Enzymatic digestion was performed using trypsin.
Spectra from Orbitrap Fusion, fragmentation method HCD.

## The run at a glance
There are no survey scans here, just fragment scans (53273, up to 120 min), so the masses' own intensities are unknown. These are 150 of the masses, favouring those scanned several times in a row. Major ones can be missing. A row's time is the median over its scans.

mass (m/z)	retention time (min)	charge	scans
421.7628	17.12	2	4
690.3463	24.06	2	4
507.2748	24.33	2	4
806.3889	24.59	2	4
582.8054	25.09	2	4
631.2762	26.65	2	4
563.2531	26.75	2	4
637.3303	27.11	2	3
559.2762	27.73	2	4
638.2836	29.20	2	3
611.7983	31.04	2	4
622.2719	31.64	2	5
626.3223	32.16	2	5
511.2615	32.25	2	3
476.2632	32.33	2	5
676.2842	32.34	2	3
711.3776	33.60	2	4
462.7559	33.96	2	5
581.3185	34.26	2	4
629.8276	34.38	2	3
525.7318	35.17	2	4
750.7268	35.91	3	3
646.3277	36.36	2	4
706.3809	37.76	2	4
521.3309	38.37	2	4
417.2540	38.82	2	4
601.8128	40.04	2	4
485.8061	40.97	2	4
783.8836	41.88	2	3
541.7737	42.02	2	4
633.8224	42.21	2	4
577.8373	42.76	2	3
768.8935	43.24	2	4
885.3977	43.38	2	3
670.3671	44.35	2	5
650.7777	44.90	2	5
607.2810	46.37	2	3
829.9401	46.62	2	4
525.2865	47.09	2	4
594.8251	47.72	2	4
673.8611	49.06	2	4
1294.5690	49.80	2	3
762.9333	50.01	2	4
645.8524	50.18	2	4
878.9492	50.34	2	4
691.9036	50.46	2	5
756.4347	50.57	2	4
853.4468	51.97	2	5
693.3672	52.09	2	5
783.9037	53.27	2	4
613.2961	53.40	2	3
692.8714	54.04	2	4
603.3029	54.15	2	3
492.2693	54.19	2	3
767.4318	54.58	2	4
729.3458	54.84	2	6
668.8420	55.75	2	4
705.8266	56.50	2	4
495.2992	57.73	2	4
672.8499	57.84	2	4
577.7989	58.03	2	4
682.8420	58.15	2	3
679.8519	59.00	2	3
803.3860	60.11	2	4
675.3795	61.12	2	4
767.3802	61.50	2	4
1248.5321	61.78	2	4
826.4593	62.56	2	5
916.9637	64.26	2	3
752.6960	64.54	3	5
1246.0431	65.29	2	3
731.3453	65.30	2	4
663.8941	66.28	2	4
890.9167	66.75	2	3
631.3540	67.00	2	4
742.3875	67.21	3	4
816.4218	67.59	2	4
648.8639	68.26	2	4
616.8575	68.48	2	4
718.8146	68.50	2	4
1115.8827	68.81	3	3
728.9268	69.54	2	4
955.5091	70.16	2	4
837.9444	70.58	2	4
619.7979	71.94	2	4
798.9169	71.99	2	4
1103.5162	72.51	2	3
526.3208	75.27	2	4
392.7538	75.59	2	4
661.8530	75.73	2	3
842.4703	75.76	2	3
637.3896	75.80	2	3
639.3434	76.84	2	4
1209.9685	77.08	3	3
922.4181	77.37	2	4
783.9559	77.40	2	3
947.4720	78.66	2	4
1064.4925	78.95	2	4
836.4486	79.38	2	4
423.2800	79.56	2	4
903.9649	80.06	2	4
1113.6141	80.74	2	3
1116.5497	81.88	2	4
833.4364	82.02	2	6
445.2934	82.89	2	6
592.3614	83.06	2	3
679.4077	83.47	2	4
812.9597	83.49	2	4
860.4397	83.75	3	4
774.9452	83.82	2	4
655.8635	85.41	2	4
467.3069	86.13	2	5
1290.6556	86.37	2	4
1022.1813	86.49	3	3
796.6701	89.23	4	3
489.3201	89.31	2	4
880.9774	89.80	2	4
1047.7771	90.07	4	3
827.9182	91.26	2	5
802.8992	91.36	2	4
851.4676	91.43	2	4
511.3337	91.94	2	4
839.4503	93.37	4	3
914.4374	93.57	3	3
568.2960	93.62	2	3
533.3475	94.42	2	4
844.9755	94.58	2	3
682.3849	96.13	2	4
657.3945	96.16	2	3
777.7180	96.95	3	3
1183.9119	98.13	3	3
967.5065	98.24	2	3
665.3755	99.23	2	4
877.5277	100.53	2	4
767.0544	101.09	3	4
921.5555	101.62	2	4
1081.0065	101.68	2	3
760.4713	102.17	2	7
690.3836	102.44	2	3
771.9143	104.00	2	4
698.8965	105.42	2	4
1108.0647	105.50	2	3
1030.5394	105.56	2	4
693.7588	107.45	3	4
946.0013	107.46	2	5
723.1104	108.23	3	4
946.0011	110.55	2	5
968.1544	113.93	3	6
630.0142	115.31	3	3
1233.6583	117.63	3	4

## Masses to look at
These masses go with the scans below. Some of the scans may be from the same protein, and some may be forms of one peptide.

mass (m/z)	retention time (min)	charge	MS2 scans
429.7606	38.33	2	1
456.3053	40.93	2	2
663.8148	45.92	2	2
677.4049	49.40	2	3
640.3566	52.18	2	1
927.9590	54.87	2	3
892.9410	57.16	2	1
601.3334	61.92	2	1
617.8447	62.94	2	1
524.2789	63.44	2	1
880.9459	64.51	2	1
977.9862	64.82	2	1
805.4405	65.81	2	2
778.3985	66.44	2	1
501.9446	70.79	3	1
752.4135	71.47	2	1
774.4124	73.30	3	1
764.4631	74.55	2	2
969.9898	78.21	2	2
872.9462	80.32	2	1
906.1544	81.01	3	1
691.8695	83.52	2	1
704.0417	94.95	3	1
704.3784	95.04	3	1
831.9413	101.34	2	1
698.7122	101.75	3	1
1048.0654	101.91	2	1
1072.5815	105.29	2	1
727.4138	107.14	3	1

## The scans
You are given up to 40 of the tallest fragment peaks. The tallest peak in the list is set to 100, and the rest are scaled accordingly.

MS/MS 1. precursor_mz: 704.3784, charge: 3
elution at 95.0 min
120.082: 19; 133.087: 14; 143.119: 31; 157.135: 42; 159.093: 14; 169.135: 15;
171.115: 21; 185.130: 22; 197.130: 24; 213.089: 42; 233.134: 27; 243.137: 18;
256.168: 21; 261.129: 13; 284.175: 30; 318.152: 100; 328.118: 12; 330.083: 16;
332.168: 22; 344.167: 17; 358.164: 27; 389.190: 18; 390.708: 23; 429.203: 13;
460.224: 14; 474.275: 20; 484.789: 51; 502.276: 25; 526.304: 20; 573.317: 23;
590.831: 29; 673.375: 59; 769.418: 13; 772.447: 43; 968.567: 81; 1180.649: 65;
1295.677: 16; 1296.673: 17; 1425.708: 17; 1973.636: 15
Peak assignments: y2 = 284.175 | y4 = 526.304 | y5 = 673.375 | y6 = 772.447 | y8 = 968.567 | y8^2 = 484.789 | y10 = 1180.649 | y10^2 = 590.831 | y11 = 1295.677 | b2 = 171.115 | b3 = 318.152 | b5 = 502.276 | b6 = 573.317 | a2 = 143.119 | int IA-CO = 157.135 | int PV-CO = 169.135 | int IA = 185.130 | int PV = 197.130 | int DP = 213.089 | int LM[+15.9949]-CO = 233.134 | int IE = 243.137 | int IAA = 256.168 | int LM[+15.9949] = 261.129 | int DPD = 328.118 | int M[+15.9949]IA = 332.168 | int IED = 358.164 | int AIED = 429.203 | immonium F = 120.082 | y11+i = 1296.673
Top candidate: GLM[+15.9949]IAAIEDPDPVVFLEHK with an M+1 precursor
Certainty: very high, 99%

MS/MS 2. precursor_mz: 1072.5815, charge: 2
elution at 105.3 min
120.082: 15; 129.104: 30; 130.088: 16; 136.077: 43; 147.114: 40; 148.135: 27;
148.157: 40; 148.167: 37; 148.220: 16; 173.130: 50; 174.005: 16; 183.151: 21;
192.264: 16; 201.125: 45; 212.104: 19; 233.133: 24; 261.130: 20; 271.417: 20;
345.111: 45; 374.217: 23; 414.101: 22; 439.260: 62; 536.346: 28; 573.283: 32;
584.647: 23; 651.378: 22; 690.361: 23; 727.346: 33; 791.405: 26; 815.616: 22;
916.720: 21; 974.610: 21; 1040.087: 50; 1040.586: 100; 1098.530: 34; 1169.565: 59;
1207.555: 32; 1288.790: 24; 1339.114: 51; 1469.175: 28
Peak assignments: y1 = 147.114 | y4 = 536.346 | y5 = 651.378 | y8 = 974.610 | b2 = 261.130 | b3 = 374.217 | b6 = 727.346 | b9 = 1098.530 | b10 = 1169.565 | b12^2 = 690.361 | y1-H2O = 129.104 | y1-NH3 = 130.088 | a2 = 233.133 | prec-CH4SO^2 = 1040.087 | int PIID = 439.260 | immonium Y = 136.077 | prec-CH4SO^2+i = 1040.586
Top candidate: M[+15.9949]LLDTHELEAPIIDLYLK with an M+1 precursor
Certainty: very high, 99%

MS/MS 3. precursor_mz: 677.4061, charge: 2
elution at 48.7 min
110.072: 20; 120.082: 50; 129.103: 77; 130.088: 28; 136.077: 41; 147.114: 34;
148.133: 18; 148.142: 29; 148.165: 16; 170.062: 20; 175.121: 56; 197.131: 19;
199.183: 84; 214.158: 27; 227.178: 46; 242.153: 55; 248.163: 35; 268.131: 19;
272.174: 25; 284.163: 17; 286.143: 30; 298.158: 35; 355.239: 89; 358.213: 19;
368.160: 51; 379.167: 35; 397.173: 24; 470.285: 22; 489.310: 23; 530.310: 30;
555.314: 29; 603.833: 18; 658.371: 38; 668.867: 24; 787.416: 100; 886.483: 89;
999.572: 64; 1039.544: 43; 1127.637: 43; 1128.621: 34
Peak assignments: y1 = 175.121 | y4 = 530.310 | y5 = 658.371 | y6 = 787.416 | y7 = 886.483 | y8 = 999.572 | y9 = 1127.637 | b2 = 227.178 | b3 = 355.239 | y9-H2O^2 = 555.314 | a2 = 199.183 | int LQ-CO = 214.158 | int LQ = 242.153
Top candidate: LLQLVEQNQIR
Certainty: very high, 99%

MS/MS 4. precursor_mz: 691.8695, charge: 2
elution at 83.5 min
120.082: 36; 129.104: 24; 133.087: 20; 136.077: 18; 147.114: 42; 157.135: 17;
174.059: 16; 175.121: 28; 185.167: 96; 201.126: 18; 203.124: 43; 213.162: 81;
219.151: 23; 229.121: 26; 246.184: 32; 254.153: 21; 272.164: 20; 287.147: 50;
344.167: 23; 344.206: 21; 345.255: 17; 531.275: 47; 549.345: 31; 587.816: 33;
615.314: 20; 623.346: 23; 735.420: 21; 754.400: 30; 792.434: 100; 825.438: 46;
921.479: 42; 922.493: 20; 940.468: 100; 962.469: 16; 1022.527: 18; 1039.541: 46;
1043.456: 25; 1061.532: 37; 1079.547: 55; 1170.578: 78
Peak assignments: y1 = 175.121 | y6 = 754.400 | y7 = 825.438 | y8 = 940.468 | y9 = 1039.541 | y10 = 1170.578 | b2 = 213.162 | b3 = 344.206 | a2 = 185.167 | immonium Y = 136.077
Top candidate: LVMVDAMTYAIR
Certainty: very high, 99%

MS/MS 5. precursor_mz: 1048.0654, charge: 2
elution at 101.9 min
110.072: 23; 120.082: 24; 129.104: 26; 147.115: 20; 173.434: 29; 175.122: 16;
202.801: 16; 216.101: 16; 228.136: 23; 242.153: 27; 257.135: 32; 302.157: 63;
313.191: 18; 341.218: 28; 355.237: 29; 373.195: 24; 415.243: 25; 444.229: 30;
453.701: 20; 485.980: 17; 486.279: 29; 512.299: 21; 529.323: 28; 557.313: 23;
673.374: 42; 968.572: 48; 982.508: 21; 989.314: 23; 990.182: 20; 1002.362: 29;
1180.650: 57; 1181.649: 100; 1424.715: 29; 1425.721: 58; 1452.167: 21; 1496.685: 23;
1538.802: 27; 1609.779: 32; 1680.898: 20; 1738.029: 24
Peak assignments: y1 = 147.115 | y5 = 673.374 | y8 = 968.572 | y10 = 1180.650 | y12 = 1424.715 | b3 = 302.157 | b4 = 415.243 | b5 = 486.279 | b6 = 557.313 | y1-H2O = 129.104 | a6 = 529.323 | immonium H = 110.072 | immonium F = 120.082 | y10+i = 1181.649 | y12+i = 1425.721
Top candidate: GLMIAAIEDPDPVVFLEHK with an M+1 precursor
Certainty: very high, 99%

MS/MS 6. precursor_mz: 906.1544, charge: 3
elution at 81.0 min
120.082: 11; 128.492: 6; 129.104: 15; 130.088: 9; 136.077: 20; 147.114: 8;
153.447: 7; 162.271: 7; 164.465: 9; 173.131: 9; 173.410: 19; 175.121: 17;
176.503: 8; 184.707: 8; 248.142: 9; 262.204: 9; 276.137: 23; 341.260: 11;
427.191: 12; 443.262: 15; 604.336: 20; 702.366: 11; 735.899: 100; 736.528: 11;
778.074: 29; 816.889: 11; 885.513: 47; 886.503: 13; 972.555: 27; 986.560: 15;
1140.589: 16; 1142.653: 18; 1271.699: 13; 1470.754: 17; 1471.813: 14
Peak assignments: y1 = 147.114 | y5 = 604.336 | y8 = 885.513 | y8^2 = 443.262 | y9 = 972.555 | y11 = 1142.653 | y12 = 1271.699 | y14 = 1471.813 | b2 = 276.137 | y1-H2O = 129.104 | y1-NH3 = 130.088 | a2 = 248.142 | immonium F = 120.082
Top candidate: QFLGGTSKPDVDSIEGLSPAISIEQK
Certainty: high, 90%

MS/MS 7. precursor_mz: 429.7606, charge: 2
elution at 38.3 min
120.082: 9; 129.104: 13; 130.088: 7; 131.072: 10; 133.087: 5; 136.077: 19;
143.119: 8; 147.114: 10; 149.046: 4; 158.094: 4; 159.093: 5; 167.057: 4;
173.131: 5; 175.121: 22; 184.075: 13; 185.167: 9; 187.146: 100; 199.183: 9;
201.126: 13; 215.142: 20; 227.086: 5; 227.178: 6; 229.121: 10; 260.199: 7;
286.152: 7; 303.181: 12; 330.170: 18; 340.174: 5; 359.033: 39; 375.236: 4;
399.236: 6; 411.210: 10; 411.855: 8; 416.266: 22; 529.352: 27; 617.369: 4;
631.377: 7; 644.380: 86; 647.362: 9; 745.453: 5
Peak assignments: y1 = 175.121 | y3 = 303.181 | y4 = 416.266 | y5 = 529.352 | y6 = 644.380 | b2 = 215.142 | b3 = 330.170 | y1-NH3 = 158.094 | y3-NH3 = 286.152 | y4-NH3 = 399.236 | a2 = 187.146 | int IL-CO = 199.183 | int LD-CO = 201.126 | int IL = 227.178 | int LD = 229.121
Top candidate: TLDILGAR
Certainty: very high, 98%

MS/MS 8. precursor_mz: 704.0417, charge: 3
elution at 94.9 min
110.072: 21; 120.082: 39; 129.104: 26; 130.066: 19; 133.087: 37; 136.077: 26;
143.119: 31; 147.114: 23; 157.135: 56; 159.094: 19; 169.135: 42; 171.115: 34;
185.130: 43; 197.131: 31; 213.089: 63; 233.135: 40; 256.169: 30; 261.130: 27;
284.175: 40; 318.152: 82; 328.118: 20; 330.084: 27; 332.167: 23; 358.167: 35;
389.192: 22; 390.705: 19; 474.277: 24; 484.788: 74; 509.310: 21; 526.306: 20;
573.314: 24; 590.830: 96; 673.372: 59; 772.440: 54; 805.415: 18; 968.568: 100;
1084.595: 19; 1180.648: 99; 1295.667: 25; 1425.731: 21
Peak assignments: y1 = 147.114 | y2 = 284.175 | y4 = 526.306 | y5 = 673.372 | y6 = 772.440 | y8 = 968.568 | y8^2 = 484.788 | y10 = 1180.648 | y10^2 = 590.830 | y11 = 1295.667 | b2 = 171.115 | b3 = 318.152 | b6 = 573.314 | y1-H2O = 129.104 | b6-CH4SO = 509.310 | a2 = 143.119 | int IA-CO = 157.135 | int PV-CO = 169.135 | int IA = 185.130 | int PV = 197.131 | int DP = 213.089 | int LM[+15.9949]-CO = 233.135 | int IAA = 256.169 | int LM[+15.9949] = 261.130 | int DPD = 328.118 | int M[+15.9949]IA = 332.167 | int IED = 358.167 | immonium H = 110.072 | immonium F = 120.082
Top candidate: GLM[+15.9949]IAAIEDPDPVVFLEHK
Certainty: very high, 99%

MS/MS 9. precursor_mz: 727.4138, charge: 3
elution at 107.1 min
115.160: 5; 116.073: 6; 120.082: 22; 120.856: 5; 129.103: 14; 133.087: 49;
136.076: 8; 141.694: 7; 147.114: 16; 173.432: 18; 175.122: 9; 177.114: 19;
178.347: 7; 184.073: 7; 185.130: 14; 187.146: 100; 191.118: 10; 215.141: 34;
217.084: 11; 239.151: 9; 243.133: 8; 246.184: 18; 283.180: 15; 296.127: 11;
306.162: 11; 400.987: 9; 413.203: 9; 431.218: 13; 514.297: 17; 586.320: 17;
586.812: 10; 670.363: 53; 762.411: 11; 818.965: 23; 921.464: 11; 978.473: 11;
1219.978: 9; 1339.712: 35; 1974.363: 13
Peak assignments: y1 = 147.114 | y2 = 246.184 | y10^2 = 586.320 | y12 = 1339.712 | y12^2 = 670.363 | y15^2 = 818.965 | b2 = 215.141 | b4 = 431.218 | y1-H2O = 129.103 | b4-H2O = 413.203 | a2 = 187.146 | int IA = 185.130 | int TD = 217.084 | int PAH = 306.162 | immonium F = 120.082
Top candidate: TITDIIAIPAHINLDFADVK
Certainty: high, 90%

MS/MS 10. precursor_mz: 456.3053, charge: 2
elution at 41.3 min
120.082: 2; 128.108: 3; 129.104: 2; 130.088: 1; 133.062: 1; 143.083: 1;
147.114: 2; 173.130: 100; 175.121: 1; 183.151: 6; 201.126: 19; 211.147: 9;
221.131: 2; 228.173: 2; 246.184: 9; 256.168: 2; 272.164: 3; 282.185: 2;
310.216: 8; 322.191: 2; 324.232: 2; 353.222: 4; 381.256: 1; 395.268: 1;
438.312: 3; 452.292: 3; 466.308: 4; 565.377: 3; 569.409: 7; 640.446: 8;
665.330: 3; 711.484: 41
Peak assignments: y1 = 147.114 | y2 = 246.184 | y5 = 569.409 | y6 = 640.446 | y7 = 711.484 | b2 = 201.126 | b3 = 272.164 | y1-H2O = 129.104 | y1-NH3 = 130.088 | y2-H2O = 228.173 | y4-H2O = 438.312 | a2 = 173.130 | int AA = 143.083 | int LP-CO = 183.151 | int LP = 211.147 | int IAA = 256.168 | int ALP = 282.185 | int PIV = 310.216 | int LPI = 324.232 | int AALP = 353.222 | int ALPI = 395.268
Top candidate: SIAALPIVK
Certainty: very high, 99%

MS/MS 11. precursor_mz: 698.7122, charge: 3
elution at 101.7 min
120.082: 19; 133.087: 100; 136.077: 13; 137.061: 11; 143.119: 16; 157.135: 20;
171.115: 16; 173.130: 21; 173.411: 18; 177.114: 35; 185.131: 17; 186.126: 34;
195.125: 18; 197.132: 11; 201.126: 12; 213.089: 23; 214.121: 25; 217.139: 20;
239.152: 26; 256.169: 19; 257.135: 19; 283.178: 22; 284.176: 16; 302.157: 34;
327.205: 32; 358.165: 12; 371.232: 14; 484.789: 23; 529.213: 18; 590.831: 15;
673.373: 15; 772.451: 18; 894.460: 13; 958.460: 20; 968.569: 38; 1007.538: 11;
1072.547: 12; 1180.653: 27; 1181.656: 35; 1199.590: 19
Relative to scan 8, this peptide measures about 15.99 Da lighter. Recurring here: scan 8's b2, y2, y5, y6, y8, y8^2, y10 and y10^2. Shifted by that mass: scan 8's b3 to 302.157.
Peak assignments: y2 = 284.176 | y5 = 673.373 | y6 = 772.451 | y8 = 968.569 | y8^2 = 484.789 | y10 = 1180.653 | y10^2 = 590.831 | b2 = 171.115 | b3 = 302.157 | a2 = 143.119 | int IAA = 256.169 | int IED = 358.165 | immonium F = 120.082 | y10+i = 1181.656
Top candidate: GLMIAAIEDPDPVVFLEHK
Certainty: high, 90%

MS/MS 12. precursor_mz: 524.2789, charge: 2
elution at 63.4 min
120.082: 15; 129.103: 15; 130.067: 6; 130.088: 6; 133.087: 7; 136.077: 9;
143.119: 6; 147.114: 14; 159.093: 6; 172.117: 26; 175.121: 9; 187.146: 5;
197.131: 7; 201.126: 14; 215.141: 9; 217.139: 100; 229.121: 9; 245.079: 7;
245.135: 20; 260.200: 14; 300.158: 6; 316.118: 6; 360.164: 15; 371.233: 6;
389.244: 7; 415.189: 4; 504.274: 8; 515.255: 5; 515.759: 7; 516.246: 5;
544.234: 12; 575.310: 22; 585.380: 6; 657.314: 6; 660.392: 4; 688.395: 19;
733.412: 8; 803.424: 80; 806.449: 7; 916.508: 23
Peak assignments: y1 = 147.114 | y2 = 260.200 | y3 = 389.244 | y4 = 504.274 | y5 = 575.310 | y6 = 688.395 | y7 = 803.424 | y8 = 916.508 | b2 = 245.135 | b3 = 360.164 | y1-H2O = 129.103 | y1-NH3 = 130.088 | y3-H2O = 371.233 | a2 = 217.139 | int LD-CO = 201.126 | int LD = 229.121 | int DE = 245.079 | int DIA = 300.158 | int ADE = 316.118 | int DIAD = 415.189
Top candidate: MLDIADELK
Certainty: very high, 99%

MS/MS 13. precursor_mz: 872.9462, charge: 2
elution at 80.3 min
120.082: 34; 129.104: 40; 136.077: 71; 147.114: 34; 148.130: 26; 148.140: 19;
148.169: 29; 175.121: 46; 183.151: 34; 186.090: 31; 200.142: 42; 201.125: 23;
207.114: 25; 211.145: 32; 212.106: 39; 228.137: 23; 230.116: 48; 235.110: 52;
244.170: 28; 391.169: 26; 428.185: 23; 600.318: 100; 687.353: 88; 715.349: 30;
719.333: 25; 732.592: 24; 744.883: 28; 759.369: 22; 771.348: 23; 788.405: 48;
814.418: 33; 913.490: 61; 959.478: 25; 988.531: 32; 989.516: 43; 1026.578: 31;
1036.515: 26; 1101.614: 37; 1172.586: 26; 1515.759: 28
Peak assignments: y1 = 175.121 | y5 = 600.318 | y6 = 715.349 | y7 = 814.418 | y8 = 913.490 | y9 = 1026.578 | y13 = 1515.759 | b2 = 230.116 | b6 = 719.333 | b2-H2O = 212.106 | immonium F = 120.082
Top candidate: TQPNFMIVVDPNVDR
Certainty: very high, 99%

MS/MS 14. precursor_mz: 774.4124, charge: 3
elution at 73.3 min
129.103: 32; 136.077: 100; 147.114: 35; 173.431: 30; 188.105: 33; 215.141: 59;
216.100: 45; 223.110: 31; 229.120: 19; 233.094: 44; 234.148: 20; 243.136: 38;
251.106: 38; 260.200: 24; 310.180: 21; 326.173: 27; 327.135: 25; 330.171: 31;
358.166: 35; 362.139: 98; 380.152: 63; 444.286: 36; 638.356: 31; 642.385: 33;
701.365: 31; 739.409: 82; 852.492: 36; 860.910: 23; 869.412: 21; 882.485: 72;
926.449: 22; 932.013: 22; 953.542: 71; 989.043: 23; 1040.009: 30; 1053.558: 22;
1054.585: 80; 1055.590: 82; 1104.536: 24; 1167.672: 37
Peak assignments: y1 = 147.114 | y2 = 234.148 | y4 = 444.286 | y6 = 642.385 | y18^2 = 882.485 | y19^2 = 932.013 | y20^2 = 989.043 | y21^2 = 1053.558 | b2 = 216.100 | y1-H2O = 129.103 | b3-H2O = 327.135 | a2 = 188.105
Top candidate: NTENVSGLVGSHGLGAWPTPISK
Certainty: high, 90%

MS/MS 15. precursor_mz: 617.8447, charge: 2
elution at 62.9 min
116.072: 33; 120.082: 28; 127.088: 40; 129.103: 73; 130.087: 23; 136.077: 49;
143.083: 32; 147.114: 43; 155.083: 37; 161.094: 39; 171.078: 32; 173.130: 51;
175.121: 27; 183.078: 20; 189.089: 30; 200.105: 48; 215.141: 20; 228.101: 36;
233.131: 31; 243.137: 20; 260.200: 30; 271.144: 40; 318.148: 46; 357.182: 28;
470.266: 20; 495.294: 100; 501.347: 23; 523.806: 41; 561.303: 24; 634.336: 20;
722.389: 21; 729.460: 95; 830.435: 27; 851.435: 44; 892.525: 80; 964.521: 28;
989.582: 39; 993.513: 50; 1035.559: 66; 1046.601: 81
Peak assignments: y1 = 147.114 | y2 = 260.200 | y4 = 501.347 | y6 = 729.460 | y7 = 892.525 | y8 = 989.582 | y8^2 = 495.294 | y9 = 1046.601 | y9^2 = 523.806 | b2 = 189.089 | y1-H2O = 129.103 | y1-NH3 = 130.087 | b2-H2O = 171.078 | b3-H2O = 228.101 | a2 = 161.094 | int GP-CO = 127.088 | int GP = 155.083 | int GPY = 318.148 | int IDQ = 357.182 | int IDQL = 470.266 | immonium Y = 136.077
Top candidate: STGPYIDQLLK
Certainty: very high, 99%

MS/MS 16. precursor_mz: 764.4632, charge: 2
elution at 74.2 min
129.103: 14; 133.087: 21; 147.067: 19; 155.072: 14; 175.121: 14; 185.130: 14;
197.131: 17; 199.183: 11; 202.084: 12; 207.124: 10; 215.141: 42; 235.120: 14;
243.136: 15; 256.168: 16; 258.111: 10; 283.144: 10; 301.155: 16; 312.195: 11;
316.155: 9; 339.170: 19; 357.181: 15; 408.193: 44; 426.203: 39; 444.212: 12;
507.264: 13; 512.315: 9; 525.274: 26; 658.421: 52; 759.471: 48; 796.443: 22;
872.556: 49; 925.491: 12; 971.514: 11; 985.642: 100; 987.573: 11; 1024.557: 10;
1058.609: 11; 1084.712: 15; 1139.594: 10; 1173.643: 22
Peak assignments: y6 = 658.421 | y7 = 759.471 | y8 = 872.556 | y9 = 985.642 | y10 = 1084.712 | b2 = 243.136 | b3 = 357.181 | b4 = 444.212 | y1-H2O = 129.103 | b3-H2O = 339.170 | b4-H2O = 426.203 | b5-H2O = 525.274 | a2 = 215.141 | int NS = 202.084 | int NSV-H2O = 283.144 | int NSV = 301.155 | int LTP = 312.195 | int PTLVT = 512.315
Top candidate: EINSVLLTPTLVTK
Certainty: very high, 99%

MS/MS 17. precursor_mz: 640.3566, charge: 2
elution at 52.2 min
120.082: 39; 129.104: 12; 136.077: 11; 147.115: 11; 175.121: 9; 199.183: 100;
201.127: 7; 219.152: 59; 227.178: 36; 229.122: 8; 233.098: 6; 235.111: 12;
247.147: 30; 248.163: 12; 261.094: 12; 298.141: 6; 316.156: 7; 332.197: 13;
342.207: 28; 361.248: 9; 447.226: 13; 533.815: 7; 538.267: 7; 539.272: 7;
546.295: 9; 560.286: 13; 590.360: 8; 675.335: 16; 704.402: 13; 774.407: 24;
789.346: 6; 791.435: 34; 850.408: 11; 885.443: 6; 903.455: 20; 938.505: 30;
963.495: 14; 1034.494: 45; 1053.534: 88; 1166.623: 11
Peak assignments: y1 = 147.115 | y2 = 248.163 | y3 = 361.248 | y5 = 590.360 | y6 = 704.402 | y7 = 791.435 | y8 = 938.505 | y9 = 1053.534 | y10 = 1166.623 | b2 = 227.178 | b3 = 342.207 | y1-H2O = 129.104 | y7-NH3 = 774.407 | a2 = 199.183 | int LD-CO = 201.127 | int LD = 229.122 | int FS = 235.111 | immonium F = 120.082
Top candidate: LLDFSNTQITK
Certainty: very high, 99%
Further peaks fit a co-eluting peptide: FVMEVEVDGQK [z=2] - b2 = 247.147 | y3 = 332.197 | y4 = 447.226 | y5 = 546.295 | y6 = 675.335 | y8 = 903.455 | y9 = 1034.494

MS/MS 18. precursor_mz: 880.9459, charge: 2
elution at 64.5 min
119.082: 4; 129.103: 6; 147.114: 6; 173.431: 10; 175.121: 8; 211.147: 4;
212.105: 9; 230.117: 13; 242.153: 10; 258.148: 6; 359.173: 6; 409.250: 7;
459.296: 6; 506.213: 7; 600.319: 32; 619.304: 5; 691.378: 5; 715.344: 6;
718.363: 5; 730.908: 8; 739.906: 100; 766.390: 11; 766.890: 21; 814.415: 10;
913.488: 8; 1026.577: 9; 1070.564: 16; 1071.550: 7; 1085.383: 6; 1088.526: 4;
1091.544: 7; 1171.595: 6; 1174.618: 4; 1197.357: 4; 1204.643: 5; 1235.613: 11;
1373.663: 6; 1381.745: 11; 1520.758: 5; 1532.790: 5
Compared with scan 13, this peptide measures about 16.00 Da heavier. Shared peaks include scan 13's b2, y1, y5, y6, y7, y8 and y9.
Peak assignments: y1 = 175.121 | y5 = 600.319 | y6 = 715.344 | y7 = 814.415 | y8 = 913.488 | y9 = 1026.577 | y13^2 = 766.390 | b2 = 230.117 | b2-H2O = 212.105 | int PNF = 359.173 | int PNFM[+15.9949] = 506.213 | int PNFM[+15.9949]IV = 718.363 | y13^2+i = 766.890
Top candidate: TQPNFM[+15.9949]IVVDPNVDR
Certainty: very high, 99%

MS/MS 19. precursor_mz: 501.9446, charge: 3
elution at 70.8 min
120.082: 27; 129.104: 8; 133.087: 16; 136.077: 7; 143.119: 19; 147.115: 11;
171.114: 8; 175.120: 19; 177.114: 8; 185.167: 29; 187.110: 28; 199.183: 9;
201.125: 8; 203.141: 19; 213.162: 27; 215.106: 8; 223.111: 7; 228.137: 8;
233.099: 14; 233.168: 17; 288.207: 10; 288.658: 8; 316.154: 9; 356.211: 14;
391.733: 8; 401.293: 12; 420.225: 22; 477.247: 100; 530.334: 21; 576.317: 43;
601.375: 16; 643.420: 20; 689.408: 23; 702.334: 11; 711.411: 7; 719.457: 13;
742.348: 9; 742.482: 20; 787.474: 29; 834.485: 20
Peak assignments: y1 = 175.120 | y4 = 420.225 | y5 = 477.247 | y6 = 576.317 | y6^2 = 288.658 | y7 = 689.408 | b7 = 702.334 | int SDL = 316.154
Top candidate: ASDLSEVLLVGGSTR
Certainty: high, 90%

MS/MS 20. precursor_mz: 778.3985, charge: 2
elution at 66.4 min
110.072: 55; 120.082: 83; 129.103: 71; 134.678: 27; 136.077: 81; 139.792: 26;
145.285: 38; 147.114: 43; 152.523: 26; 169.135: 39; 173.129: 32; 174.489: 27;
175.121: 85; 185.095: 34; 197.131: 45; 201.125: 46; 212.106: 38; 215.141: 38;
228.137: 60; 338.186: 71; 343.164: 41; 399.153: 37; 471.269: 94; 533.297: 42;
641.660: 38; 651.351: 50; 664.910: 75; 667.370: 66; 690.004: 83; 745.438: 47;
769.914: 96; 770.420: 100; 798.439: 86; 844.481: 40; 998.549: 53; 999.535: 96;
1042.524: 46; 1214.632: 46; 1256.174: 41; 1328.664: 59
Peak assignments: y1 = 175.121 | y2 = 338.186 | y5 = 651.351 | y8 = 998.549 | y11 = 1328.664 | b2 = 228.137 | b3 = 343.164 | immonium F = 120.082 | immonium Y = 136.077
Top candidate: INDSQSLFLAEYR
Certainty: very high, 99%

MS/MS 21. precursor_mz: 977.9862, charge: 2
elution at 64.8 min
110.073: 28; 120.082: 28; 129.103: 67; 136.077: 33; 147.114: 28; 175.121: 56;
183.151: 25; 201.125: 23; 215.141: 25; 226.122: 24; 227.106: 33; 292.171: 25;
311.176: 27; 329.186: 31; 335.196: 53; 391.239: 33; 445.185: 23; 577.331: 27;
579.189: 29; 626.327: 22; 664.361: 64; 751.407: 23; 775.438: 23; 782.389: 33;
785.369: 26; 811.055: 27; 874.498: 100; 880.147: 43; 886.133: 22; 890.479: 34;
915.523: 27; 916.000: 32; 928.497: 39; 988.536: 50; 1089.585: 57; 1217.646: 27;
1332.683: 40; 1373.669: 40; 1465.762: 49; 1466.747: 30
Peak assignments: y1 = 147.114 | y3 = 335.196 | y5 = 577.331 | y6 = 664.361 | y8 = 874.498 | y9 = 988.536 | y10 = 1089.585 | y11 = 1217.646 | y12 = 1332.683 | b2 = 201.125 | b3 = 329.186 | y1-H2O = 129.103 | b3-H2O = 311.176 | immonium F = 120.082
Top candidate: LSQFM[+15.9949]DQTNPLSEISTK
Certainty: very high, 99%

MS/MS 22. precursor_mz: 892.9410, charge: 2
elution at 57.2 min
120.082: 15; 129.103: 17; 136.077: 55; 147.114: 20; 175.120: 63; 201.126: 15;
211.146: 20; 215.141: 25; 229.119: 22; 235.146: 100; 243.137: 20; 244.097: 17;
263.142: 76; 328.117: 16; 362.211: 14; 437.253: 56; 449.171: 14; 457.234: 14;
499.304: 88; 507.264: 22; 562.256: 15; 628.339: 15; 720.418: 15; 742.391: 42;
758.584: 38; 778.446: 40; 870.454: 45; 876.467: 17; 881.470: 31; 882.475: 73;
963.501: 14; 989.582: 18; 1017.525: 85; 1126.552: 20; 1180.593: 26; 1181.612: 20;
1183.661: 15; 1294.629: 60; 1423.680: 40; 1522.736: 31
Peak assignments: y1 = 175.120 | y4 = 499.304 | y5 = 628.339 | y6 = 742.391 | y7 = 870.454 | y8 = 1017.525 | y9 = 1180.593 | y10 = 1294.629 | y11 = 1423.680 | y12 = 1522.736 | b2 = 263.142 | b3 = 362.211 | a2 = 235.146 | int VE-CO = 201.126 | int VE = 229.119 | int EN = 244.097 | immonium F = 120.082 | immonium Y = 136.077
Top candidate: YVVENYFQNEPVQR
Certainty: very high, 99%

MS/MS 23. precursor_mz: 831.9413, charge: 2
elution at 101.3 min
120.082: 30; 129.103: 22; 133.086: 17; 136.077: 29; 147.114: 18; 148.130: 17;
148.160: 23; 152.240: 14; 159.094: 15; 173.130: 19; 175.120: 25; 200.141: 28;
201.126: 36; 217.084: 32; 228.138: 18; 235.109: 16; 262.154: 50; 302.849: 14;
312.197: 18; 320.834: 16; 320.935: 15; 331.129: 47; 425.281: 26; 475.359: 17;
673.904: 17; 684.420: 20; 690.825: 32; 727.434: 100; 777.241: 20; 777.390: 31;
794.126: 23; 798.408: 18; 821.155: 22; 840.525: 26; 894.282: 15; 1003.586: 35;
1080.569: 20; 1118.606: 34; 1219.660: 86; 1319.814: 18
Peak assignments: y1 = 175.120 | y6 = 727.434 | y7 = 840.525 | y8 = 1003.586 | y9 = 1118.606 | y10 = 1219.660 | b2 = 217.084 | b3 = 331.129 | immonium Y = 136.077 | immonium W = 159.094
Top candidate: SENITDYIPVVAWR
Certainty: very high, 99%

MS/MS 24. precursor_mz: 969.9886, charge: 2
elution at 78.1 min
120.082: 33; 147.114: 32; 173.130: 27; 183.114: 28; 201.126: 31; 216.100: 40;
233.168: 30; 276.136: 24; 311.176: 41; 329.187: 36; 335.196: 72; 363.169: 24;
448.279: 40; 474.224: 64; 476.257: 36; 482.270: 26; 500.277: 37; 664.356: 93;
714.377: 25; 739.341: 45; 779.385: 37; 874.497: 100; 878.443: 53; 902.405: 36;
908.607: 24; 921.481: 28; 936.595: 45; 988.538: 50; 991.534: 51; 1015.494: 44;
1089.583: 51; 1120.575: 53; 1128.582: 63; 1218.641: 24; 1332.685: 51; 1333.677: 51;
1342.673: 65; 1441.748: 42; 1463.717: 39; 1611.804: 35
Compared with scan 21, this peptide measures about 16.00 Da lighter. Recurring here: that scan's b3, y1, y3, y6, y8, y9, y10 and y12.
Peak assignments: y1 = 147.114 | y3 = 335.196 | y4 = 448.279 | y6 = 664.356 | y8 = 874.497 | y9 = 988.538 | y10 = 1089.583 | y12 = 1332.685 | y13 = 1463.717 | b2 = 201.126 | b3 = 329.187 | b4 = 476.257 | b2-H2O = 183.114 | b3-H2O = 311.176 | a2 = 173.130 | int SQ = 216.100 | int QF = 276.136 | int SQF = 363.169 | immonium F = 120.082 | y12+i = 1333.677
Top candidate: LSQFMDQTNPLSEISTK
Certainty: very high, 99%

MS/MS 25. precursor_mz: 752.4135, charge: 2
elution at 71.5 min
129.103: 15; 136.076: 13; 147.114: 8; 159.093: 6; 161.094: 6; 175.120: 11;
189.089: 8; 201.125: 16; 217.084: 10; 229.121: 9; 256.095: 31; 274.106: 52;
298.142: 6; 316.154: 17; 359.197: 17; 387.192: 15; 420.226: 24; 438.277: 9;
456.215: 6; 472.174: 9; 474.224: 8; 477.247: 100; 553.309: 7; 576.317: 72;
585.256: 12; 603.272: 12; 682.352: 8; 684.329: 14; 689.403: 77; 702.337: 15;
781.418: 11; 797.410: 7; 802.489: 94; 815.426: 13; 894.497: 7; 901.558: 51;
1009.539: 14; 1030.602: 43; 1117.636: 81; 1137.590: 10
The same neutral mass as scan 19, at another charge. The peaks in common include scan 19's b7, y1, y4, y5, y6 and y7.
Peak assignments: y1 = 175.120 | y4 = 420.226 | y5 = 477.247 | y6 = 576.317 | y7 = 689.403 | y8 = 802.489 | y9 = 901.558 | y10 = 1030.602 | y11 = 1117.636 | b3 = 274.106 | b4 = 387.192 | b5 = 474.224 | b6 = 603.272 | b7 = 702.337 | b8 = 815.426 | b3-H2O = 256.095 | b5-H2O = 456.215 | b6-H2O = 585.256 | b7-H2O = 684.329 | b8-H2O = 797.410 | a4 = 359.197 | int LS = 201.125 | int SE = 217.084 | int DL = 229.121 | int SDL-H2O = 298.142 | int SDL = 316.154
Top candidate: ASDLSEVLLVGGSTR
Certainty: very high, 99%
Further peaks fit a co-eluting peptide: TSQNSELNNMQDLVEDYKK [z=3] - y1 = 147.114 | b2 = 189.089 | y3 = 438.277 | y4 = 553.309 | y5 = 682.352 | y6 = 781.418 | y8 = 1009.539 | y9 = 1137.590

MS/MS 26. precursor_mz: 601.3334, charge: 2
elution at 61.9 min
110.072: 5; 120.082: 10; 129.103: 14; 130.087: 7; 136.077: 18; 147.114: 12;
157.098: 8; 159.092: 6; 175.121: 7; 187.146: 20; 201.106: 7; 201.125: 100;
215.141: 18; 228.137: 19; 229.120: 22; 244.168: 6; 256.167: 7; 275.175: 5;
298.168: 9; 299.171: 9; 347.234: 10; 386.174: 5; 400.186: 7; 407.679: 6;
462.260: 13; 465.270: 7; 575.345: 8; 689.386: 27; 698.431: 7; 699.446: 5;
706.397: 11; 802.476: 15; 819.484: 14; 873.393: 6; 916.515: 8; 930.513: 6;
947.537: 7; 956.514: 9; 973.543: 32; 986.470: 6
Peak assignments: y1 = 147.114 | y3 = 347.234 | y4 = 462.260 | y5 = 575.345 | y6 = 689.386 | y7 = 802.476 | y8 = 916.515 | y9 = 973.543 | b2 = 229.120 | b4 = 400.186 | y1-H2O = 129.103 | y1-NH3 = 130.087 | y9-NH3 = 956.514 | a2 = 201.125 | int NI = 228.137
Top candidate: DLGNINIDSIK
Certainty: very high, 99%

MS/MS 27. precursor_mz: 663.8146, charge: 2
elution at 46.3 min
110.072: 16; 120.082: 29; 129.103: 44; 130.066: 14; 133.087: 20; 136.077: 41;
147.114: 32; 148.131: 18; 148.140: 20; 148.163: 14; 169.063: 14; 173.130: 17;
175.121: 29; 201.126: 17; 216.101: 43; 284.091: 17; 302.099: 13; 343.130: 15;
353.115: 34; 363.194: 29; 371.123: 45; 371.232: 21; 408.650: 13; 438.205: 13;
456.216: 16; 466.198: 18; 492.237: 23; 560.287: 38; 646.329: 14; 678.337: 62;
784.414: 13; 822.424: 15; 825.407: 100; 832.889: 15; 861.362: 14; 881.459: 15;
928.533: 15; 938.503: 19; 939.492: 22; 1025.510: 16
Peak assignments: y1 = 147.114 | y3 = 363.194 | y4 = 492.237 | y6 = 678.337 | y7 = 825.407 | y8 = 938.503 | y9 = 1025.510 | b3 = 302.099 | y1-H2O = 129.103 | b2-H2O = 169.063 | b3-H2O = 284.091 | b4-H2O = 371.123 | immonium F = 120.082
Top candidate: EGDSLFSVETDK
Certainty: very high, 99%

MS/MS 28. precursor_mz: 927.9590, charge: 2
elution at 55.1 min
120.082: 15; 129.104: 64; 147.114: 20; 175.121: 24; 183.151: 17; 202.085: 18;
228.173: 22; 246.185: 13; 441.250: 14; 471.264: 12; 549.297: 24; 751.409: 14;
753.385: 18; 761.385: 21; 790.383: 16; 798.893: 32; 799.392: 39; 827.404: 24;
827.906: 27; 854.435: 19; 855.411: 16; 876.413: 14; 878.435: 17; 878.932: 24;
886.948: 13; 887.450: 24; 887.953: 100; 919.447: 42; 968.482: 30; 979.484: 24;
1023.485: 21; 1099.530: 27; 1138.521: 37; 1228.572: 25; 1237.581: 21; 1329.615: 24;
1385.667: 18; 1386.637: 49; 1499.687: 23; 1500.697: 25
Peak assignments: y1 = 175.121 | y6 = 761.385 | y7 = 876.413 | y8 = 1023.485 | y9 = 1138.521 | y10 = 1237.581 | y12 = 1499.687 | b2 = 228.173 | b4 = 471.264 | prec-NH3^2 = 919.447 | immonium F = 120.082 | y12+i = 1500.697
Top candidate: VKQDFVDFDSQELER
Certainty: very high, 99%

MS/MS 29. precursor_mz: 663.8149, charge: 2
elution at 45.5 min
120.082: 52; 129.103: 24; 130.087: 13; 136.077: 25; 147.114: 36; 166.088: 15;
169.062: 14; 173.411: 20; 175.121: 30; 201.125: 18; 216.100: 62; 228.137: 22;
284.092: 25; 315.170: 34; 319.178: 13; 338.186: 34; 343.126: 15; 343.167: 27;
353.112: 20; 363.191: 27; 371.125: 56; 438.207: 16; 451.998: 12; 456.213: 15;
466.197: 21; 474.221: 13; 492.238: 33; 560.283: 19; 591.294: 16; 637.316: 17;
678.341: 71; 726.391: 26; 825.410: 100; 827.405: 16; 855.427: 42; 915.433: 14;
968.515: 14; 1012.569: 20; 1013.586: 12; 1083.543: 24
Same precursor as scan 27. Recurring here: scan 27's y1, y3, y4, y6 and y7.
Peak assignments: y1 = 147.114 | y3 = 363.191 | y4 = 492.238 | y6 = 678.341 | y7 = 825.410 | y1-H2O = 129.103 | y1-NH3 = 130.087 | y4-H2O = 474.221 | b2-H2O = 169.062 | b3-H2O = 284.092 | b4-H2O = 371.125 | int SL = 201.125 | immonium F = 120.082
Top candidate: EGDSLFSVETDK
Certainty: very high, 99%

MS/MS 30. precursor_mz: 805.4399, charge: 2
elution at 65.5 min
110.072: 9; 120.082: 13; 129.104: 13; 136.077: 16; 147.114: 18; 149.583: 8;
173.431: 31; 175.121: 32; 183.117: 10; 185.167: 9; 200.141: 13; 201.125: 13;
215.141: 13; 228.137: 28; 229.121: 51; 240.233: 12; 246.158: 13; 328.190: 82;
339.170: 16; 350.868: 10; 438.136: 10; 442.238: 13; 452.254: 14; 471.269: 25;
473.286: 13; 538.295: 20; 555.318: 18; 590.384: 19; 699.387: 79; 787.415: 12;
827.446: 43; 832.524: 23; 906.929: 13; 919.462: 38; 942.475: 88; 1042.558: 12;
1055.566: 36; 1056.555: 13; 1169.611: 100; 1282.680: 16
Peak assignments: y1 = 175.121 | y2 = 246.158 | y4 = 473.286 | y6 = 699.387 | y7 = 827.446 | y8 = 942.475 | y9 = 1055.566 | y10 = 1169.611 | y11 = 1282.680 | b2 = 229.121 | b3 = 328.190 | b5 = 555.318 | b5-NH3 = 538.295 | a2 = 201.125 | int IN-CO = 200.141 | int IN = 228.137 | int DVIN = 442.238
Top candidate: IDVINIDQPELNAR
Certainty: very high, 99%

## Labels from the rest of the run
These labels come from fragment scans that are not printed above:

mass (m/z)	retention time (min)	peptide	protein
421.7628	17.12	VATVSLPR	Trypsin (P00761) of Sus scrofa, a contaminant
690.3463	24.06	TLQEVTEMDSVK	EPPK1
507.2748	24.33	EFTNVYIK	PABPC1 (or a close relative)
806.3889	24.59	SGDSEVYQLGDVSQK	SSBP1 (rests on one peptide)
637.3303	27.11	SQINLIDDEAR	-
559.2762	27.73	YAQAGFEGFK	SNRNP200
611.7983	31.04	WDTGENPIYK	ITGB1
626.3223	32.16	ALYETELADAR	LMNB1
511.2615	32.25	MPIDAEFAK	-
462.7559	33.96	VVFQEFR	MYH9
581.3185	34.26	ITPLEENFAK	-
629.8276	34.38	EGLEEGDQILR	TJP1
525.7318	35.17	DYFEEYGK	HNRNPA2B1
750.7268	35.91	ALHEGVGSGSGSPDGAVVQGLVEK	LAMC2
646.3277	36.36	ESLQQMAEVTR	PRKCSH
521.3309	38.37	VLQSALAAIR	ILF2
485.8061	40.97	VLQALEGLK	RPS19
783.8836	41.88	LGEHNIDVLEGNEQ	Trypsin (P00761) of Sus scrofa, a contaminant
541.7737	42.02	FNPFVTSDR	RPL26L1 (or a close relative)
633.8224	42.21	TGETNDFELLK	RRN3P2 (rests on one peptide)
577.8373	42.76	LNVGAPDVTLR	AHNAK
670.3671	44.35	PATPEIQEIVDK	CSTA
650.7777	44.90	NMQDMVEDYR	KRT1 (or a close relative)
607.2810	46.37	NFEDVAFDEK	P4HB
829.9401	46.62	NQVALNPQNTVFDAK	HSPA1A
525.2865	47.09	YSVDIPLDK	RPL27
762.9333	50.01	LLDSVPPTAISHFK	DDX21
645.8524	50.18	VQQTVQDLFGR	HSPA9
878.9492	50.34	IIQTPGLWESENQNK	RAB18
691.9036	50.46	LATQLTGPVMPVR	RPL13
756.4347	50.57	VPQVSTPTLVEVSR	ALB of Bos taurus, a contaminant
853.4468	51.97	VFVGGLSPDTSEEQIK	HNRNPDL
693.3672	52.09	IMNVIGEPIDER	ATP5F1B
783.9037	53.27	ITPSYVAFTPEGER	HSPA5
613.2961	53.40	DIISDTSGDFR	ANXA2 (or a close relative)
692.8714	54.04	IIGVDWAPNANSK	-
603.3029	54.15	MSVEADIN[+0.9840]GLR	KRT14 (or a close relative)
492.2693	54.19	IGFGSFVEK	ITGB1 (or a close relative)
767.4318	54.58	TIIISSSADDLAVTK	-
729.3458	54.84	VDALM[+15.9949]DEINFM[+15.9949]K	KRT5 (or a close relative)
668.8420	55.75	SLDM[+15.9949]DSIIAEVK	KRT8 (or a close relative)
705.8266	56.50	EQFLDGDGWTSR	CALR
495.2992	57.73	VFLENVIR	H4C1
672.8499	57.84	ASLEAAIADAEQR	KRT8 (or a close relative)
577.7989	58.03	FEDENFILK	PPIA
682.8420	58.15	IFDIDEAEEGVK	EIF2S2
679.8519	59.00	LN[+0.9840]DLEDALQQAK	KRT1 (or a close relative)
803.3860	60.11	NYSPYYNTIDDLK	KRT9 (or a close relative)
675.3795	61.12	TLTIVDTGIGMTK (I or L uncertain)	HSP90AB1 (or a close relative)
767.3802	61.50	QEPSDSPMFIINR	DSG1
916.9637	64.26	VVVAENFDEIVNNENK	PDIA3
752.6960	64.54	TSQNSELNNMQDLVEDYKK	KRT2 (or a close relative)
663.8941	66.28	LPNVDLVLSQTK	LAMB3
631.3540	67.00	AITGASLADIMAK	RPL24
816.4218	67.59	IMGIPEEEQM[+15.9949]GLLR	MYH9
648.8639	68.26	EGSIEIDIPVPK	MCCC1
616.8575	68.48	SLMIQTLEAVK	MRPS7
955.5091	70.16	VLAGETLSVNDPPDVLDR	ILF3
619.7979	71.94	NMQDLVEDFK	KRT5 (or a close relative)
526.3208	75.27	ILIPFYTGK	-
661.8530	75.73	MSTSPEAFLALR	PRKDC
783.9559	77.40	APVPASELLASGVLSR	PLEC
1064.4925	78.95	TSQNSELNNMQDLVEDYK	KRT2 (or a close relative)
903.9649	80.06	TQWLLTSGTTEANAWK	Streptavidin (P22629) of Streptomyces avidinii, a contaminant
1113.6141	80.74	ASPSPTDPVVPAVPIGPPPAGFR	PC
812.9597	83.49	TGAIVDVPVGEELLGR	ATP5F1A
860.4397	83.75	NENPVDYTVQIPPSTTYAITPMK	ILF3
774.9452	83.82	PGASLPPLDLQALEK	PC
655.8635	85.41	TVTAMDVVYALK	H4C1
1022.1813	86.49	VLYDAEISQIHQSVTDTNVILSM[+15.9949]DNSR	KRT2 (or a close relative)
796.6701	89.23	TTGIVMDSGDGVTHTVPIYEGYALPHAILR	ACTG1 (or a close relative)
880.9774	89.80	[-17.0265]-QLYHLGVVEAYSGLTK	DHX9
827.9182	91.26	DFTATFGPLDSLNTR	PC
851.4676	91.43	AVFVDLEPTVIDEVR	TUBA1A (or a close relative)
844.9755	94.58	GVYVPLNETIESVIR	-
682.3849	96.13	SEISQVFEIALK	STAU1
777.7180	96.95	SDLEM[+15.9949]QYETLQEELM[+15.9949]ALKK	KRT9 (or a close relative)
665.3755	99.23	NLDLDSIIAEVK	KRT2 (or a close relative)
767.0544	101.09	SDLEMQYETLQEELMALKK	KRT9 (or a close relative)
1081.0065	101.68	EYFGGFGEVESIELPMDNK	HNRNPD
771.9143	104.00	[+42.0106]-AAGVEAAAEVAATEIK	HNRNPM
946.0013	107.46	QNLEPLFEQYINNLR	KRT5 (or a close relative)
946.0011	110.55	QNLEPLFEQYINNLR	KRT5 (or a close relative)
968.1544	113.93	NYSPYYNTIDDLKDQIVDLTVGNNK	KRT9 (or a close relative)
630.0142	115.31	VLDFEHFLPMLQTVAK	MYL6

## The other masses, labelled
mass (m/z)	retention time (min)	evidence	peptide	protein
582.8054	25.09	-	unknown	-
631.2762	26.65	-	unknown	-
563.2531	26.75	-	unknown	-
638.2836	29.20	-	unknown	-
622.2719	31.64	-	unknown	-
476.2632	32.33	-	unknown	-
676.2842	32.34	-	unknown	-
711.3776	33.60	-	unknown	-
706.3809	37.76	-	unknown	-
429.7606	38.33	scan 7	TLDILGAR	-
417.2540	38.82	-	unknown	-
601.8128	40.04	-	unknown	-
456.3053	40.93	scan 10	SIAALPIVK	-
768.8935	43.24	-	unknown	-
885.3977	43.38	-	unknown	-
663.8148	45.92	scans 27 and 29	EGDSLFSVETDK	-
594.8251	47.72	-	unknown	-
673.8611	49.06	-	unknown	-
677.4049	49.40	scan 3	LLQLVEQNQIR	-
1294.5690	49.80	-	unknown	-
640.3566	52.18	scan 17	LLDFSNTQITK	-
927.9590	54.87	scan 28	VKQDFVDFDSQELER	-
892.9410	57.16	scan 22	YVVENYFQNEPVQR	-
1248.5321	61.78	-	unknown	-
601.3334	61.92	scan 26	DLGNINIDSIK	-
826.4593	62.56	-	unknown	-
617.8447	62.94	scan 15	STGPYIDQLLK	-
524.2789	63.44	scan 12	MLDIADELK	-
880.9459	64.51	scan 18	TQPNFM[+15.9949]IVVDPNVDR	-
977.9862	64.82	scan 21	LSQFM[+15.9949]DQTNPLSEISTK	-
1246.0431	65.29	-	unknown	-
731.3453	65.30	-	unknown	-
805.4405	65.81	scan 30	IDVINIDQPELNAR	-
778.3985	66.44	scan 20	INDSQSLFLAEYR	-
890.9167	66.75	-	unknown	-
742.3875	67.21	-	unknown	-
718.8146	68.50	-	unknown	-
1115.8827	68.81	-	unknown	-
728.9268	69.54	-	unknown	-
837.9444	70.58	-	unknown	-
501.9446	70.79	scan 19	ASDLSEVLLVGGSTR	-
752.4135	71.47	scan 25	ASDLSEVLLVGGSTR	-
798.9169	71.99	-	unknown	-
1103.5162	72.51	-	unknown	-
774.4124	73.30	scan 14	NTENVSGLVGSHGLGAWPTPISK	-
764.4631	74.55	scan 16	EINSVLLTPTLVTK	-
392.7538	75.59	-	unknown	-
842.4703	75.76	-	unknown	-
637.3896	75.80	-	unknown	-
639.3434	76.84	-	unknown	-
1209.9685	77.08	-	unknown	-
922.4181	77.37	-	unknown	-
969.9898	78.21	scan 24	LSQFMDQTNPLSEISTK	-
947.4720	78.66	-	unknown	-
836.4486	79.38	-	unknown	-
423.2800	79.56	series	likely an ethoxylated polymer, in a series with steps of C2H4O	-
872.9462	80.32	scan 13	TQPNFMIVVDPNVDR	-
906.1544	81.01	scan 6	QFLGGTSKPDVDSIEGLSPAISIEQK	-
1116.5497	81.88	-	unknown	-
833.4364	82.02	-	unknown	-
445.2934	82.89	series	likely an ethoxylated polymer, in a series with steps of C2H4O	-
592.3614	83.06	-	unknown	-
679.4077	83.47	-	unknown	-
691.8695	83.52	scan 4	LVMVDAMTYAIR	-
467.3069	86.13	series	likely an ethoxylated polymer, in a series with steps of C2H4O	-
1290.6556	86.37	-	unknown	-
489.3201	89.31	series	likely an ethoxylated polymer, in a series with steps of C2H4O	-
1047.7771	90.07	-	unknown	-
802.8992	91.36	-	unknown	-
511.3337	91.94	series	likely an ethoxylated polymer, in a series with steps of C2H4O	-
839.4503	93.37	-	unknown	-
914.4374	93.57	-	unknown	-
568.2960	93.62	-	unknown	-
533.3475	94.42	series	likely an ethoxylated polymer, in a series with steps of C2H4O	-
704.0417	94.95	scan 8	GLM[+15.9949]IAAIEDPDPVVFLEHK	-
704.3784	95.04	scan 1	GLM[+15.9949]IAAIEDPDPVVFLEHK with an M+1 precursor	-
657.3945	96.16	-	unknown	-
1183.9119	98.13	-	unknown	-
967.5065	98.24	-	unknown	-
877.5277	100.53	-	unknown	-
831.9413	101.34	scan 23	SENITDYIPVVAWR	-
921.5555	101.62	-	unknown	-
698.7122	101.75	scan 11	GLMIAAIEDPDPVVFLEHK	-
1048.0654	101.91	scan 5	GLMIAAIEDPDPVVFLEHK with an M+1 precursor	-
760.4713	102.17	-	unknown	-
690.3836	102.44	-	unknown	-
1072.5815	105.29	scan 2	M[+15.9949]LLDTHELEAPIIDLYLK with an M+1 precursor	-
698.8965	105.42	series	likely an ethoxylated polymer, in a series with steps of C2H4O	-
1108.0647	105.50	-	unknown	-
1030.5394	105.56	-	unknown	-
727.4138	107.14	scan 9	TITDIIAIPAHINLDFADVK	-
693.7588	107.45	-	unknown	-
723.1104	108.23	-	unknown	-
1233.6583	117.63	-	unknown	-